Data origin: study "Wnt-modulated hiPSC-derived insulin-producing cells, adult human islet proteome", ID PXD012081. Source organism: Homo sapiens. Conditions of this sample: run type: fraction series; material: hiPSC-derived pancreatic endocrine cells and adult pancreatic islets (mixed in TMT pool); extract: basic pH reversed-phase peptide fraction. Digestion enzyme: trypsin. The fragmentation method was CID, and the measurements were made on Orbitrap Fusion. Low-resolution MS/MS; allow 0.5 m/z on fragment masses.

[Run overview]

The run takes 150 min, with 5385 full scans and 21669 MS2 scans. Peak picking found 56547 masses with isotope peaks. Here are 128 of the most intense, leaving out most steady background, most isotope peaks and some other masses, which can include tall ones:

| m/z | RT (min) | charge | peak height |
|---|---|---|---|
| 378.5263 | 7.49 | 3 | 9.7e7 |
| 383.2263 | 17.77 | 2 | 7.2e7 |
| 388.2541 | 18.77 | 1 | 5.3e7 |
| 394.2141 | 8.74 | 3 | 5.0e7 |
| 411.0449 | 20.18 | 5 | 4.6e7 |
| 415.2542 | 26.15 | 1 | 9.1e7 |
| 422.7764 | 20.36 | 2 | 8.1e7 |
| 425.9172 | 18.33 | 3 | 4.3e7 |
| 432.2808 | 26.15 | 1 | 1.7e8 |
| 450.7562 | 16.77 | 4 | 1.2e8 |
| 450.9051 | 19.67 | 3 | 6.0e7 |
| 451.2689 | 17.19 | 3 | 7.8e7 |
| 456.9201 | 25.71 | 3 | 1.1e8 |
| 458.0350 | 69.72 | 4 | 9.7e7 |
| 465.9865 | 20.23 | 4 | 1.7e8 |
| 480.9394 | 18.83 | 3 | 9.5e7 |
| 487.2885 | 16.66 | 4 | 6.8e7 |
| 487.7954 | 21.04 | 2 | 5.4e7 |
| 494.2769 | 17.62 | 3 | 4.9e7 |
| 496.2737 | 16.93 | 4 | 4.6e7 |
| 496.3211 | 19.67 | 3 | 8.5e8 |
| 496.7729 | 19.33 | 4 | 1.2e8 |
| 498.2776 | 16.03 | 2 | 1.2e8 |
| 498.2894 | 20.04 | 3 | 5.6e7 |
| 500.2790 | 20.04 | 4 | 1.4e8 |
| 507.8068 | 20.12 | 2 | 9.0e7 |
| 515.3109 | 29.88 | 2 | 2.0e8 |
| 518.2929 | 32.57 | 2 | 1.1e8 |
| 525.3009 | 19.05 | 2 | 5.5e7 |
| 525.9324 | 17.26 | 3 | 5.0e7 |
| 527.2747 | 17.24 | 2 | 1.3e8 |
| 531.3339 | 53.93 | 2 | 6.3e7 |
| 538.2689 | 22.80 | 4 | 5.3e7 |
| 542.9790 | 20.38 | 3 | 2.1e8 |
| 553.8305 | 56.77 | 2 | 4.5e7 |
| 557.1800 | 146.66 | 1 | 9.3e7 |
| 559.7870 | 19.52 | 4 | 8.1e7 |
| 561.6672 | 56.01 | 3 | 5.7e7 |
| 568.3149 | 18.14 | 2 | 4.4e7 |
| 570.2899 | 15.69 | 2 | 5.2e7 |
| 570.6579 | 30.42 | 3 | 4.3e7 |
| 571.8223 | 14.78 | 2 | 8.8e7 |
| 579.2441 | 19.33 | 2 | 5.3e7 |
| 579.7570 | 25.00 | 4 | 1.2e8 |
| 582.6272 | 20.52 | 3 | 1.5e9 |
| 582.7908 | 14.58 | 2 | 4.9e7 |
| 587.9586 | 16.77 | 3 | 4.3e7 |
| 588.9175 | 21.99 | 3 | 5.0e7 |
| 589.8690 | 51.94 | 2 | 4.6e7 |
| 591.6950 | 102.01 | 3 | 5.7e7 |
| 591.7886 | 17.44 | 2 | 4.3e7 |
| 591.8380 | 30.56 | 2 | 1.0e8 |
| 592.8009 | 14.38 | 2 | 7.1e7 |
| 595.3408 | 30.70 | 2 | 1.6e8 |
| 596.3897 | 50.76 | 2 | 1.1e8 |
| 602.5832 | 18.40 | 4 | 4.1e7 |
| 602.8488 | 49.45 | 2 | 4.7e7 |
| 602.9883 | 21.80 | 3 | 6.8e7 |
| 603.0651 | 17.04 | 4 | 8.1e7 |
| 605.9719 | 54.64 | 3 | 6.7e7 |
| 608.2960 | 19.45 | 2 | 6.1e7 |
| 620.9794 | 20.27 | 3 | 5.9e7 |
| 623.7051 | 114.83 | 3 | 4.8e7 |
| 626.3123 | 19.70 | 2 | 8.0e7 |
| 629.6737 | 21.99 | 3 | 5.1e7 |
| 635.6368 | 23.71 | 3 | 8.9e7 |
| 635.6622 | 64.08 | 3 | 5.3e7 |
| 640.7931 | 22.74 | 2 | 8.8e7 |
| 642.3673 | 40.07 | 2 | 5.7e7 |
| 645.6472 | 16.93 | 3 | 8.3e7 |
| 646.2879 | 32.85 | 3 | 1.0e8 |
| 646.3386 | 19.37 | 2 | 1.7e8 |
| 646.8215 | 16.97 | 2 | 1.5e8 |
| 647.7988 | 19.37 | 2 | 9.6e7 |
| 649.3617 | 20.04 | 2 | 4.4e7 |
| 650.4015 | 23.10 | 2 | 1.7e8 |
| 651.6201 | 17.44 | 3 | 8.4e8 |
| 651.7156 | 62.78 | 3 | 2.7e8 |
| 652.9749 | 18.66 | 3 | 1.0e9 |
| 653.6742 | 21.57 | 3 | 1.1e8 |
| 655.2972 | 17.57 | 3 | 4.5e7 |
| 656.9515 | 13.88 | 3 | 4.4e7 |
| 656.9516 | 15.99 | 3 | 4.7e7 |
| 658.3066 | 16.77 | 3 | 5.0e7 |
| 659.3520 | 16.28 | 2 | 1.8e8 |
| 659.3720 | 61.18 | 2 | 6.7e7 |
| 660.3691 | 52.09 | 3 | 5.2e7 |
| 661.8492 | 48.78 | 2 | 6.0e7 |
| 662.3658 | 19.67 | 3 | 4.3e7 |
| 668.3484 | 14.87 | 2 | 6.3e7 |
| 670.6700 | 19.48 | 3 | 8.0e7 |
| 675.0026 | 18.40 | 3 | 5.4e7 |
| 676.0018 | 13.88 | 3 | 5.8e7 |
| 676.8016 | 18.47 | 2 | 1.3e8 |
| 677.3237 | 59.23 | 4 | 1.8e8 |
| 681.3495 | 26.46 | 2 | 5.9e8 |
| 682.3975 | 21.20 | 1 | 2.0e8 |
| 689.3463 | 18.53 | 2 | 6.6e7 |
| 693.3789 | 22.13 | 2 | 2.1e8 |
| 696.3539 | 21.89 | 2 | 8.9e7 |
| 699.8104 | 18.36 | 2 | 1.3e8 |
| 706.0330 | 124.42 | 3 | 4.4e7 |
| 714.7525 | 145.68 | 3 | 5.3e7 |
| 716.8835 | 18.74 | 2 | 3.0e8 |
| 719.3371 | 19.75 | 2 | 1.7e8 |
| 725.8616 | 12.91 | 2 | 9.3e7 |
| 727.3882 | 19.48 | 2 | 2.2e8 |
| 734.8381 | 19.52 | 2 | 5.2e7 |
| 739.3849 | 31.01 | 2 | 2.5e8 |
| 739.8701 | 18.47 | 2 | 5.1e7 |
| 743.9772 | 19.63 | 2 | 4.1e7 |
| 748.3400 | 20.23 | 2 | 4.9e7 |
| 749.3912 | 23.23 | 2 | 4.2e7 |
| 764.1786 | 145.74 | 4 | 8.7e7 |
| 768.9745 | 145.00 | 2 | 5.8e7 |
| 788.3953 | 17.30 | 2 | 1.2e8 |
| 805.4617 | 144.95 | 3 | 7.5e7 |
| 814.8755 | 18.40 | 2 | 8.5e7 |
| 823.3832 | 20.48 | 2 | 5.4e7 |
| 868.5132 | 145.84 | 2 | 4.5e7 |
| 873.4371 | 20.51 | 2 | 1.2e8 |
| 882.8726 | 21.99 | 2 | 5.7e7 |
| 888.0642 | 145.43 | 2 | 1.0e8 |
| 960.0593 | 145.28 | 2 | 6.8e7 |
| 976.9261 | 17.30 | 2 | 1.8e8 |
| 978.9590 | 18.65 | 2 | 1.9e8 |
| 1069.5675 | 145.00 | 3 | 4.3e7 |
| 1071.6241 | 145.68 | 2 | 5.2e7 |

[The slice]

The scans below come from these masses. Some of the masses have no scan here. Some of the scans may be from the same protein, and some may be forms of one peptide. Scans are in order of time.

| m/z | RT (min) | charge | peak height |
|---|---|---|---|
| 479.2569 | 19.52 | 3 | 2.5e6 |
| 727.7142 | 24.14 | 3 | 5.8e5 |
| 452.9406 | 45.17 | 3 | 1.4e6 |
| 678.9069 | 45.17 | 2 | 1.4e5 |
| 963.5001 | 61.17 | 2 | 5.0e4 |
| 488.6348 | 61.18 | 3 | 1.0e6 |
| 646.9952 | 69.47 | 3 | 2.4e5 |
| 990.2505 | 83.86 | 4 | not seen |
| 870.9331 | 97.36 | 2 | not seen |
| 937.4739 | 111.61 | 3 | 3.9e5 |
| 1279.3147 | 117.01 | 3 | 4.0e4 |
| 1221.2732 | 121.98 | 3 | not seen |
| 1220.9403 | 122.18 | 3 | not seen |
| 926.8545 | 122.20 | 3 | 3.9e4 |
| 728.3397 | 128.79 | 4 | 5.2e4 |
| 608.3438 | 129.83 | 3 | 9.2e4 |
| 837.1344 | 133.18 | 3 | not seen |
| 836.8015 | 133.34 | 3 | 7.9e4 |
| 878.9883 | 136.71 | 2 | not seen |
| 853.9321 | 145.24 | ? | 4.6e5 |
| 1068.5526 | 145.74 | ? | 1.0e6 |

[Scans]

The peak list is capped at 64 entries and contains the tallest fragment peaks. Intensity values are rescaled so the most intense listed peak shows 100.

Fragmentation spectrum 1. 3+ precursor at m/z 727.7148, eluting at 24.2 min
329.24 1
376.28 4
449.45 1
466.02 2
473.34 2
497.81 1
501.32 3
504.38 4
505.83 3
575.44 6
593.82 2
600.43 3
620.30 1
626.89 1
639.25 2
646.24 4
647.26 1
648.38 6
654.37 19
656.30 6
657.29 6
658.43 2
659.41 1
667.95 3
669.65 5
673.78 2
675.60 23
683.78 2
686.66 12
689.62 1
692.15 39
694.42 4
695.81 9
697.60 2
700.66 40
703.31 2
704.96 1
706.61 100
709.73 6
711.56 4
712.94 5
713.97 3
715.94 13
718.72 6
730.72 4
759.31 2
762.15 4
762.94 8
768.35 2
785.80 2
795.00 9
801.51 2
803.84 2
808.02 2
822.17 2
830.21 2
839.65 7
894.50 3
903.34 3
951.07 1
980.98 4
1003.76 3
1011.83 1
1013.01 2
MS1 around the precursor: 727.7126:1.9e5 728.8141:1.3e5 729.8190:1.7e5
Explained peaks: none
Top candidate: none found

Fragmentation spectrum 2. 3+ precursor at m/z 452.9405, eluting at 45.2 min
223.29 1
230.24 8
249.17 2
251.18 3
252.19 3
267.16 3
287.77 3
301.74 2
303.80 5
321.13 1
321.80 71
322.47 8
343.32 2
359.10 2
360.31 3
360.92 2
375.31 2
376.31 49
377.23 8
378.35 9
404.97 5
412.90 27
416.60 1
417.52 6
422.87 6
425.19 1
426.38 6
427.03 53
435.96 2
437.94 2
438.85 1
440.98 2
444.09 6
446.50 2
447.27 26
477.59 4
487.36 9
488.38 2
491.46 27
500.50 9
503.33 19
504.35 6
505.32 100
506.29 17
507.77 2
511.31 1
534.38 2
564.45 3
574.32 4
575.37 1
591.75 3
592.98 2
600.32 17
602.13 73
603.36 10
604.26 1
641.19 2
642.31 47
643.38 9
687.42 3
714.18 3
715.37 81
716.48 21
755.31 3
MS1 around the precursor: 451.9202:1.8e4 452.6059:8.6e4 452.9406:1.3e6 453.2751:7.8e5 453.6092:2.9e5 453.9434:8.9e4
Explained peaks: 321.80 [y3++], 376.31 [y1], 377.23 [y1 iso1], 378.35 [y4++], 427.03 [b5++], 447.27 [parent-H2O+++], 487.36 [y2-H2O], 488.38 [y2-H2O iso1], 491.46 [b6++], 503.33 [b2], 504.35 [b2 iso1], 505.32 [y2], 506.29 [y2 iso1], 574.32 [a3], 602.13 [b3], 642.31 [y3], 643.38 [y3 iso1], 715.37 [b4], 716.48 [b4 iso1], 755.31 [y4]
Top candidate: (tmt)-LC(cam)VLHEK(tmt)
Assignment confidence: 0.90

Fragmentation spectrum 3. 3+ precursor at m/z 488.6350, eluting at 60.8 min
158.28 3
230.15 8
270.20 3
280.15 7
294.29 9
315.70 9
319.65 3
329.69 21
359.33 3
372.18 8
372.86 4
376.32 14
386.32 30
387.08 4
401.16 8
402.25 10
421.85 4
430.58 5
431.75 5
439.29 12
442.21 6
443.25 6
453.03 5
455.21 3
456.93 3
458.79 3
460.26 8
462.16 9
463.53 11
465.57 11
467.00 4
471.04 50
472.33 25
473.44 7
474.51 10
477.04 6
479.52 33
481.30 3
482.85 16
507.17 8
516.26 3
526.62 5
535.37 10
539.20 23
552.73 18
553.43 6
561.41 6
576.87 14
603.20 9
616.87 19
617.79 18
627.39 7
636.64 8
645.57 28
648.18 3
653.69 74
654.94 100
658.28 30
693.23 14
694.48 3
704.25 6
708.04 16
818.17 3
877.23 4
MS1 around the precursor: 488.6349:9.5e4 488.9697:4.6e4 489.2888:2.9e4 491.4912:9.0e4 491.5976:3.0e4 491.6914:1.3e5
Explained peaks: 294.29 [b1++], 329.69 [b2++], 386.32 [b3++], 439.29 [y7++], 479.52 [b4++], 482.85 [parent-H2O+++], 507.17 [y4], 552.73 [b5++], 616.87 [b6++], 645.57 [b7++], 658.28 [b2], 693.23 [y5]
Top candidate: (tmt)-K(tmt)ALWFQGR
Assignment confidence: 0.99

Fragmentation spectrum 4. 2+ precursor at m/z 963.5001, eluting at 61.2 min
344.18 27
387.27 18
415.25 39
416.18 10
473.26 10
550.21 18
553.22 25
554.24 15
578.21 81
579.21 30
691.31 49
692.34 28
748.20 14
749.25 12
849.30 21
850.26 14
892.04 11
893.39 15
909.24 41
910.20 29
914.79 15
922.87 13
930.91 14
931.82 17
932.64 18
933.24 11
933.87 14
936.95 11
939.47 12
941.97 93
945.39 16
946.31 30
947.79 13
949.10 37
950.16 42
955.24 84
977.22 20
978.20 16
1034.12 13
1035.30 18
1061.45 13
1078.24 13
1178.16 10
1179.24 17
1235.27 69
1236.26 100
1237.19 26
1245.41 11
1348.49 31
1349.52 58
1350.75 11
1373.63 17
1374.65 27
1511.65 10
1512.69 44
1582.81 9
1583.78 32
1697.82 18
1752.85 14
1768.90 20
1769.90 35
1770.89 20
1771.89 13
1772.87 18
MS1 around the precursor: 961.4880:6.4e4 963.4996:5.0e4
Explained peaks: 344.18 [b1], 387.27 [a2], 415.25 [b2], 416.18 [b2 iso1], 550.21 [a3], 553.22 [y4], 578.21 [b3], 579.21 [b3 iso1], 691.31 [b4], 692.34 [b4 iso1], 748.20 [b5], 849.30 [b6], 850.26 [b6 iso1], 949.10 [y8], 955.24 [parent-NH3++], 1235.27 [y11], 1348.49 [y12], 1373.63 [b11], 1511.65 [y13], 1582.81 [y14]
Top candidate: (tmt)-NAYIGTQGPLENTYR
Assignment confidence: 0.99

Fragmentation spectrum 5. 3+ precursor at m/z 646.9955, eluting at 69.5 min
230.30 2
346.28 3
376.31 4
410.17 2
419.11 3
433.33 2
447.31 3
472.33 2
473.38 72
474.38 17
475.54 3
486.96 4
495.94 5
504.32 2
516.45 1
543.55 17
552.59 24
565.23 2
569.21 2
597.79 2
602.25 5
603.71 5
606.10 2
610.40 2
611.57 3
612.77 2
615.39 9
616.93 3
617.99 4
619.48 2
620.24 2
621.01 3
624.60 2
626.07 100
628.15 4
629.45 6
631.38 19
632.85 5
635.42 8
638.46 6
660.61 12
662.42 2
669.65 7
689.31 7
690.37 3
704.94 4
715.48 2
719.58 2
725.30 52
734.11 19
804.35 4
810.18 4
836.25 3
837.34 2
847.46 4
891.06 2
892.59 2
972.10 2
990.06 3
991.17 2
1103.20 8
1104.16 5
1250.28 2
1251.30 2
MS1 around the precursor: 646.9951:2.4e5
Explained peaks: 376.31 [y1], 473.38 [y2], 474.38 [y2 iso1], 495.94 [b7++], 543.55 [b8-H2O++], 552.59 [b8++], 602.25 [y3], 616.93 [b9-H2O++], 626.07 [b9++], 628.15 [b4-NH3], 660.61 [b10-H2O++], 689.31 [y4], 690.37 [y4 iso1], 734.11 [y11++ or b11++], 836.25 [y5], 837.34 [y5 iso1]
Top candidate: (tmt)-QDDGEDTLFSEPK(tmt)
Assignment confidence: 0.99

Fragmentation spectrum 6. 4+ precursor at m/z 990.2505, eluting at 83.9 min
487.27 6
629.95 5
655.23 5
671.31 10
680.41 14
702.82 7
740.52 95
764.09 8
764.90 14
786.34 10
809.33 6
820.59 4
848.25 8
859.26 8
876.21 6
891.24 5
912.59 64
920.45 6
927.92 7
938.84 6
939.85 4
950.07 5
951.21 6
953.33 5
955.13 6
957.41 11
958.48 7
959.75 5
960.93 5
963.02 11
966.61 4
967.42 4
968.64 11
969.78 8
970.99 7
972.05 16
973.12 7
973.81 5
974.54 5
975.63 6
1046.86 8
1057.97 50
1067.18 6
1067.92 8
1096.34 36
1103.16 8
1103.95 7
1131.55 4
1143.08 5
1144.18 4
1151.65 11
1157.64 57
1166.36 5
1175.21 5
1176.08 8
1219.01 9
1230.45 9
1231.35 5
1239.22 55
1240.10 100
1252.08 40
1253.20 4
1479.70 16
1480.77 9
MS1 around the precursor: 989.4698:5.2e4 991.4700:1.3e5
Explained peaks: 487.27 [y5], 671.31 [y7], 680.41 [b10++], 740.52 [y13++], 786.34 [y8], 848.25 [b14++ or y15++], 912.59 [b16++], 1046.86 [b19++], 1057.97 [b28+++], 1096.34 [b29+++], 1103.16 [y21++], 1131.55 [y22++], 1157.64 [b31+++], 1219.01 [b33+++], 1230.45 [b9], 1231.35 [b9 iso1], 1239.22 [b23++], 1252.08 [b34+++], 1479.70 [y13], 1480.77 [y13 iso1]
Top candidate: (tmt)-DRAEEPMATEPAPAGAPGDLGSQPPAAK(tmt)DPSPSVQG with an M+1 precursor
Assignment confidence: 0.90

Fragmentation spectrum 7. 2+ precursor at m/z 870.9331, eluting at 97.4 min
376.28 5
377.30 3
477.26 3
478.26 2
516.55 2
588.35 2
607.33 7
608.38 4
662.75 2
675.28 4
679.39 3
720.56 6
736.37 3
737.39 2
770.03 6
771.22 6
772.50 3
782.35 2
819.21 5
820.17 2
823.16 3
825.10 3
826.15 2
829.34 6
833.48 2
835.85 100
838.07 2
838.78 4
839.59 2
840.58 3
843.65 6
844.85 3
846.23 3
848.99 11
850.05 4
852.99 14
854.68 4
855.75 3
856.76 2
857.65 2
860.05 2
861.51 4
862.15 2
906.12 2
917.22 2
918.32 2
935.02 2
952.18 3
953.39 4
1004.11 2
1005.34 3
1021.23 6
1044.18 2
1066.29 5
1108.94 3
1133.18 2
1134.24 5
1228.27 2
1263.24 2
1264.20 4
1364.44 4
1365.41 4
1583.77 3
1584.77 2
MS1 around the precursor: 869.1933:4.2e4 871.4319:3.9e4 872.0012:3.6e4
Explained peaks: 607.33 [b3], 675.28 [y6], 1021.23 [y8], 1066.29 [b6], 1364.44 [y11], 1365.41 [y11 iso1]
Top candidate: (tmt)-FTEIWC(cam)PQSTSR
Assignment confidence: 0.99

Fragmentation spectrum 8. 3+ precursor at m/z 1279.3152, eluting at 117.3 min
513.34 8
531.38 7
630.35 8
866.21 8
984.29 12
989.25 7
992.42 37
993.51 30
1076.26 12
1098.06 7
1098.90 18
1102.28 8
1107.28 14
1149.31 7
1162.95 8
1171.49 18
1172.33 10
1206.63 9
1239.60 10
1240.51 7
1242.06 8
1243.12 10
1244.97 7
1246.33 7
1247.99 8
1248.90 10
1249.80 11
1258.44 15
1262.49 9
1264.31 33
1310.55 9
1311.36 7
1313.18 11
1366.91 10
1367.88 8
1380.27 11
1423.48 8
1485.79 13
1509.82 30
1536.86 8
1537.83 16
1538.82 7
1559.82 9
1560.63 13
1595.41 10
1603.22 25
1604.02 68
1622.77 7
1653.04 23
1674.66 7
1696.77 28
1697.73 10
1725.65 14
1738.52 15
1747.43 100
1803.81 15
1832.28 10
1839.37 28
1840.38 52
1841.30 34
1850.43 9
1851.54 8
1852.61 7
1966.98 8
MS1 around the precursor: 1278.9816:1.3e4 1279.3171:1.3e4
Explained peaks: 513.34 [b3-H2O], 531.38 [b3], 630.35 [b4], 866.21 [y7], 992.42 [y17++], 1098.06 [y19-H2O++], 1107.28 [y19++], 1171.49 [y20++], 1239.60 [y10], 1240.51 [y10 iso1], 1262.49 [b10 or b21++], 1310.55 [y11], 1311.36 [y11 iso1], 1366.91 [y23++], 1423.48 [y24++], 1536.86 [y13], 1603.22 [y28++], 1966.98 [y17-NH3]
Top candidate: (tmt)-ITSVSTGNLC(cam)TEEQTPPPRPEAYPIPTQTYTR with an M+2 precursor
Assignment confidence: 0.80
Not ruled out: (tmt)-ITSVSTGN(deam)LC(cam)TEEQTPPPRPEAYPIPTQTYTR with an M+1 precursor 0.05

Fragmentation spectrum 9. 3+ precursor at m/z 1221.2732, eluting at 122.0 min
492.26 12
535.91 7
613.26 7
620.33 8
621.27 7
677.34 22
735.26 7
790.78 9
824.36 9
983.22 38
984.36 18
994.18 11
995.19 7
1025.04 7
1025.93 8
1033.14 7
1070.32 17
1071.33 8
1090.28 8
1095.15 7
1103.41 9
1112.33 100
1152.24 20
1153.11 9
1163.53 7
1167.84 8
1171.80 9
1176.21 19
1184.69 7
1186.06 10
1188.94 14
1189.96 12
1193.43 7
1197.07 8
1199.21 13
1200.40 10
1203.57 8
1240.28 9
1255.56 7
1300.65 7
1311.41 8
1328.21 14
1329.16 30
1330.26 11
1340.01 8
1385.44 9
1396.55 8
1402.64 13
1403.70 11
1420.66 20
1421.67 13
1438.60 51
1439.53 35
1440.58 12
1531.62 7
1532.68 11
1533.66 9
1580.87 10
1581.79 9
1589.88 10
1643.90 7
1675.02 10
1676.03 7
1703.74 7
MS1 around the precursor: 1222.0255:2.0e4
Explained peaks: 492.26 [y7++], 535.91 [y8++], 790.78 [y14++], 983.22 [y7], 984.36 [y7 iso1], 1070.32 [y8], 1071.33 [y8 iso1], 1112.33 [y20++], 1152.24 [b8], 1153.11 [b8 iso1], 1176.21 [y21++], 1255.56 [y23++], 1340.01 [b24++], 1643.90 [b30++]
Top candidate: (tmt)-VDSTEYEVASQ(deam)PEVETSPLGDGASPGPEQVK(tmt)
Assignment confidence: 0.30

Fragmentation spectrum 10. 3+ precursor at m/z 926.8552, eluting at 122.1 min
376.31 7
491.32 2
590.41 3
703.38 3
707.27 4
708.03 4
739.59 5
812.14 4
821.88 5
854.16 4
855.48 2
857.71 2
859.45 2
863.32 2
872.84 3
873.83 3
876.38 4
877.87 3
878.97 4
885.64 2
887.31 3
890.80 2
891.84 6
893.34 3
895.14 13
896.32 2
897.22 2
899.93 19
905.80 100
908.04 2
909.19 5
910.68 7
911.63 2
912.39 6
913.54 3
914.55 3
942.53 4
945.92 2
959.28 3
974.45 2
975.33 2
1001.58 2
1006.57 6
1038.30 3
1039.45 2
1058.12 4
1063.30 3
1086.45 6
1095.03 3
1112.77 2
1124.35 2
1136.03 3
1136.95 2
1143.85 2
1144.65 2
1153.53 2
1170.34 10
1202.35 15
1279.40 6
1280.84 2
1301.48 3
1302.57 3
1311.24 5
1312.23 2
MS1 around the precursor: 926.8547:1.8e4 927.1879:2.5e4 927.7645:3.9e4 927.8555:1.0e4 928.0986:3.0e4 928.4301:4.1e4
Explained peaks: 376.31 [y1], 491.32 [y2], 590.41 [y3], 703.38 [y4], 739.59 [b9++], 854.16 [b11++], 910.68 [b12++], 1058.12 [y14++], 1144.65 [b16++], 1202.35 [b17++]
Top candidate: (tmt)-M(ox)MVGNNLK(tmt)DTQLQQIVDK(tmt)
Assignment confidence: 0.65
Not ruled out: (tmt)-MM(ox)VGNNLK(tmt)DTQLQQIVDK(tmt) 0.35

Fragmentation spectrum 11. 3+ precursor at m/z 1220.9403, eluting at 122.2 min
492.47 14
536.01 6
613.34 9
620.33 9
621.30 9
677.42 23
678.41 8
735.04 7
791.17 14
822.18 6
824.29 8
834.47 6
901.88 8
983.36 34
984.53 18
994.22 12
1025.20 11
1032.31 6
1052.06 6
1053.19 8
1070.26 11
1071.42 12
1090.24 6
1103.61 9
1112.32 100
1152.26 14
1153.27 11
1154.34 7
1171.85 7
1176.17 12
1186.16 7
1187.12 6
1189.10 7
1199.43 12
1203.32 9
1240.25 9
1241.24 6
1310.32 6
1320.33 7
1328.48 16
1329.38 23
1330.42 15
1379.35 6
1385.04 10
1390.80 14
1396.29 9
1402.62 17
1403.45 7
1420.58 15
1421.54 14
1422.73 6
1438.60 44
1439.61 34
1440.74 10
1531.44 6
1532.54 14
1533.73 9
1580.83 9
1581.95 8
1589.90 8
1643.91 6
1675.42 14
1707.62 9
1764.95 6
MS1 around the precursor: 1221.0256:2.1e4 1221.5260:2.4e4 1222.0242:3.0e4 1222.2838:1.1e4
Explained peaks: 834.47 [y15++], 983.36 [y7], 984.53 [y7 iso1], 1025.20 [a7], 1053.19 [b7], 1070.26 [y8], 1112.32 [y20++], 1152.26 [b8], 1153.27 [b8 iso1], 1176.17 [y21++], 1310.32 [b10], 1420.58 [b11-H2O], 1421.54 [b11-H2O iso1], 1438.60 [b11], 1439.61 [b11 iso1], 1580.83 [y14], 1581.95 [y14 iso1]
Top candidate: (tmt)-VDSTEYEVASQPEVETSPLGDGASPGPEQVK(tmt)
Assignment confidence: 0.90

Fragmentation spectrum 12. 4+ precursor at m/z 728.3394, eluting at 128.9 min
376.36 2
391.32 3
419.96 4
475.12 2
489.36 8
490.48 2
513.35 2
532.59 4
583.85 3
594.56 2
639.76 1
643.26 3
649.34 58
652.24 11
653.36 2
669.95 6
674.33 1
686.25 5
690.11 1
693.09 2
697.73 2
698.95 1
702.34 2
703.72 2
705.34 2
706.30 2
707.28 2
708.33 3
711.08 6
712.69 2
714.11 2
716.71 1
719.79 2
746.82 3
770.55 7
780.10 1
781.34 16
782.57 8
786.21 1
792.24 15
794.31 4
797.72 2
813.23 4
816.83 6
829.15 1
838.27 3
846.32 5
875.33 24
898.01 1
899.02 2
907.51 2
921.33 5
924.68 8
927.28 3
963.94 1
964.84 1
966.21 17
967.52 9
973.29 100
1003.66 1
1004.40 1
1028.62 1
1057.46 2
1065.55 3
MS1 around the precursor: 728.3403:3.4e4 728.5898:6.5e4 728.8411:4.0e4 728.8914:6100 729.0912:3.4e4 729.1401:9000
Explained peaks: 489.36 [b2], 490.48 [b2 iso1], 649.34 [y16+++], 652.24 [b3], 653.36 [b3 iso1], 708.33 [y11++], 781.34 [b4], 838.27 [b5], 846.32 [y13++], 924.68 [y15++], 966.21 [b6], 973.29 [y16++]
Top candidate: (tmt)-VC(cam)YEGQPVGEFIHC(cam)LQNHPEHM
Assignment confidence: 0.98

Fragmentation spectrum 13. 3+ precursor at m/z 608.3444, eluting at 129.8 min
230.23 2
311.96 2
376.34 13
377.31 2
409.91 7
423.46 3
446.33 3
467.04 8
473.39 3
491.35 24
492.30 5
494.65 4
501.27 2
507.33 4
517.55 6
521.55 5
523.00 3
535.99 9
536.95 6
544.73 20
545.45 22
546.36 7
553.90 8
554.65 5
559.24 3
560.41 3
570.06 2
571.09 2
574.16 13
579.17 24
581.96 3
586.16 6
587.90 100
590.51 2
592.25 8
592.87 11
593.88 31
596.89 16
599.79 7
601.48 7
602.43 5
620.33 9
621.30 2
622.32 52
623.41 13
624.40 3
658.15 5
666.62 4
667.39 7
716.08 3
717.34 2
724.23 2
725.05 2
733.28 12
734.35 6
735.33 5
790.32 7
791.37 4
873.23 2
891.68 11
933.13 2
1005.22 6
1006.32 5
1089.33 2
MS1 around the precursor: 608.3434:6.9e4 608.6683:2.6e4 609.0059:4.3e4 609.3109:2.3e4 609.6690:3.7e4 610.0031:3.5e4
Explained peaks: none
Top candidate: no confident match

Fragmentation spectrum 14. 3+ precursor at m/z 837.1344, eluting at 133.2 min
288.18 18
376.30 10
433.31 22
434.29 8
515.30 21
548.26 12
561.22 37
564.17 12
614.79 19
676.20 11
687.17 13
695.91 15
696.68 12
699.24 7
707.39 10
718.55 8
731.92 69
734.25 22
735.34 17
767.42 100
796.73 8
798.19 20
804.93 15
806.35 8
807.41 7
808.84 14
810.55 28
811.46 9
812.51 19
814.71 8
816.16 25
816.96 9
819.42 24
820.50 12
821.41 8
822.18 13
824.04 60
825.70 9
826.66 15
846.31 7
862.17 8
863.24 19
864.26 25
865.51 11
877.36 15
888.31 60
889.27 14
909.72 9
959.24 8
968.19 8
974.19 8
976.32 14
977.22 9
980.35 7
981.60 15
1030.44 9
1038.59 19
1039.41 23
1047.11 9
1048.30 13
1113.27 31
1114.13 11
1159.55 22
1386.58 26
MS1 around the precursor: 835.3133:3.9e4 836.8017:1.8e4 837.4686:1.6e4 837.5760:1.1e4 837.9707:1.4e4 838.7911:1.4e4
Explained peaks: 376.30 [y1], 433.31 [y2], 434.29 [y2 iso1], 548.26 [y3], 564.17 [b6++], 614.79 [b7++], 699.24 [b2-NH3], 731.92 [b9++], 734.25 [y4], 767.42 [b10++], 824.04 [b11++], 846.31 [y5-NH3], 863.24 [y5], 888.31 [b12++], 959.24 [y6-NH3], 976.32 [y6], 977.22 [y6 iso1], 981.60 [b13++], 1039.41 [b5-NH3 or b14++]
Top candidate: (tmt)-K(tmt)Q(deam)GPWATYAAIEWDGK(tmt)
Assignment confidence: 0.80
Not ruled out: (tmt)-K(tmt)QGPWATYAAIEWDGK(tmt) with an M+1 precursor 0.10

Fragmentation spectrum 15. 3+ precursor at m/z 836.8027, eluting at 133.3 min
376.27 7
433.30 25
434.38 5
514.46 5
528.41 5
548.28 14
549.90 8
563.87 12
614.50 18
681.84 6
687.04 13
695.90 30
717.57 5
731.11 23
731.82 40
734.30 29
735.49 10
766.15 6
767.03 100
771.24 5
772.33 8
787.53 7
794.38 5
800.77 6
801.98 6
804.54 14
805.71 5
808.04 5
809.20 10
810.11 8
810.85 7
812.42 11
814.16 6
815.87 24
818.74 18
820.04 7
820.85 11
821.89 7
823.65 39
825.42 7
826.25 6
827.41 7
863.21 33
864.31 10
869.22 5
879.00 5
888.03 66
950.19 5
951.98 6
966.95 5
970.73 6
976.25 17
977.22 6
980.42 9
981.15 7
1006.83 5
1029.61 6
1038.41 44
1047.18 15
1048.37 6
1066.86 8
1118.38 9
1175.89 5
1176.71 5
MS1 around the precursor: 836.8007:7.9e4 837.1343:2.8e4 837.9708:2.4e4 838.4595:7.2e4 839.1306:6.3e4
Explained peaks: 376.27 [y1], 433.30 [y2], 434.38 [y2 iso1], 548.28 [y3], 563.87 [b6++], 614.50 [b7++], 695.90 [b8++], 731.82 [b9++], 734.30 [y4], 735.49 [y4 iso1], 767.03 [b10++], 772.33 [b3], 820.85 [y12++], 823.65 [b11++], 863.21 [y5], 864.31 [y5 iso1], 888.03 [b12++], 976.25 [y6], 977.22 [y6 iso1], 1038.41 [b14++], 1047.18 [y7], 1048.37 [y7 iso1], 1118.38 [y8]
Top candidate: (tmt)-K(tmt)QGPWATYAAIEWDGK(tmt)
Assignment confidence: 0.99

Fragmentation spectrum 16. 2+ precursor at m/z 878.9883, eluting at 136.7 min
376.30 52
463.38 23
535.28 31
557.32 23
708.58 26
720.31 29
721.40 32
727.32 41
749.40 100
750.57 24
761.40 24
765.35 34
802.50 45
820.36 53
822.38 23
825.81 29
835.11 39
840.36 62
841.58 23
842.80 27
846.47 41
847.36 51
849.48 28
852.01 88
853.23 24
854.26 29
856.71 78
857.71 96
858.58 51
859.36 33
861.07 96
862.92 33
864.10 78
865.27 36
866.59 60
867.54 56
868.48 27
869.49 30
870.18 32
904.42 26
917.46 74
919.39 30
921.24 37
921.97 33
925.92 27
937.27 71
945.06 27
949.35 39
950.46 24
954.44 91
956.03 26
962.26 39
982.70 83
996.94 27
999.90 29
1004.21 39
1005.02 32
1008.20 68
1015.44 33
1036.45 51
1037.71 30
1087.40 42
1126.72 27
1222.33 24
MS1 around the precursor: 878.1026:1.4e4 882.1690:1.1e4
Explained peaks: 376.30 [y1], 535.28 [b3], 721.40 [b4], 749.40 [y4], 750.57 [y4 iso1], 820.36 [y5], 870.18 [parent-H2O++], 937.27 [b6], 949.35 [y6], 950.46 [y6 iso1], 1008.20 [b7], 1036.45 [y7], 1222.33 [y8]
Top candidate: (tmt)-SAFWSEAPYLK(tmt)
Assignment confidence: 0.99

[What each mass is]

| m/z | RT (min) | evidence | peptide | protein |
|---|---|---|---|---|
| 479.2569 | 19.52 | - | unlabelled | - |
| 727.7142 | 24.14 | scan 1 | unlabelled | - |
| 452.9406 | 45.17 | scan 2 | (tmt)-LC(cam)VLHEK(tmt) | - |
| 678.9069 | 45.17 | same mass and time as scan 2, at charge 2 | (tmt)-LC(cam)VLHEK(tmt) | - |
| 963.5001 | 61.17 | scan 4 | (tmt)-NAYIGTQGPLENTYR | PTPN9 |
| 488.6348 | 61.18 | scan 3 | (tmt)-K(tmt)ALWFQGR | MATR3 |
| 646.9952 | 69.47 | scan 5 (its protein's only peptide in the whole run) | (tmt)-QDDGEDTLFSEPK(tmt) | C1orf198 (rests on one peptide) |
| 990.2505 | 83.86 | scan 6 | (tmt)-DRAEEPMATEPAPAGAPGDLGSQPPAAK(tmt)DPSPSVQG with an M+1 precursor | CLUH |
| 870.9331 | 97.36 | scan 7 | (tmt)-FTEIWC(cam)PQSTSR | MDN1 |
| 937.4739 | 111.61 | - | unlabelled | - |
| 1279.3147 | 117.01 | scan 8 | (tmt)-ITSVSTGNLC(cam)TEEQTPPPRPEAYPIPTQTYTR with an M+2 precursor (uncertain) | AFDN |
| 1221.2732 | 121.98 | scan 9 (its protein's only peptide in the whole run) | (tmt)-VDSTEYEVASQ(deam)PEVETSPLGDGASPGPEQVK(tmt) (only a guess) | SLC7A7, if the peptide is right (rests on one peptide) |
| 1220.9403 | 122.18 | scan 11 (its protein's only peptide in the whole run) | (tmt)-VDSTEYEVASQPEVETSPLGDGASPGPEQVK(tmt) | SLC7A7 (rests on one peptide) |
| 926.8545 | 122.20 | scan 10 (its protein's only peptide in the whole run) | (tmt)-M(ox)MVGNNLK(tmt)DTQLQQIVDK(tmt) (site uncertain) | PPP3R1 (rests on one peptide) |
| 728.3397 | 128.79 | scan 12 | (tmt)-VC(cam)YEGQPVGEFIHC(cam)LQNHPEHM | GPD1 |
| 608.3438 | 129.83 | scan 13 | unlabelled | - |
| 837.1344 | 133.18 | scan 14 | (tmt)-K(tmt)Q(deam)GPWATYAAIEWDGK(tmt) (uncertain) | SMCHD1 |
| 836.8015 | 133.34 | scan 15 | (tmt)-K(tmt)QGPWATYAAIEWDGK(tmt) | SMCHD1 |
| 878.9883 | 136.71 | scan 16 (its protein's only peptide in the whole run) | (tmt)-SAFWSEAPYLK(tmt) | EPHB1 (rests on one peptide) |
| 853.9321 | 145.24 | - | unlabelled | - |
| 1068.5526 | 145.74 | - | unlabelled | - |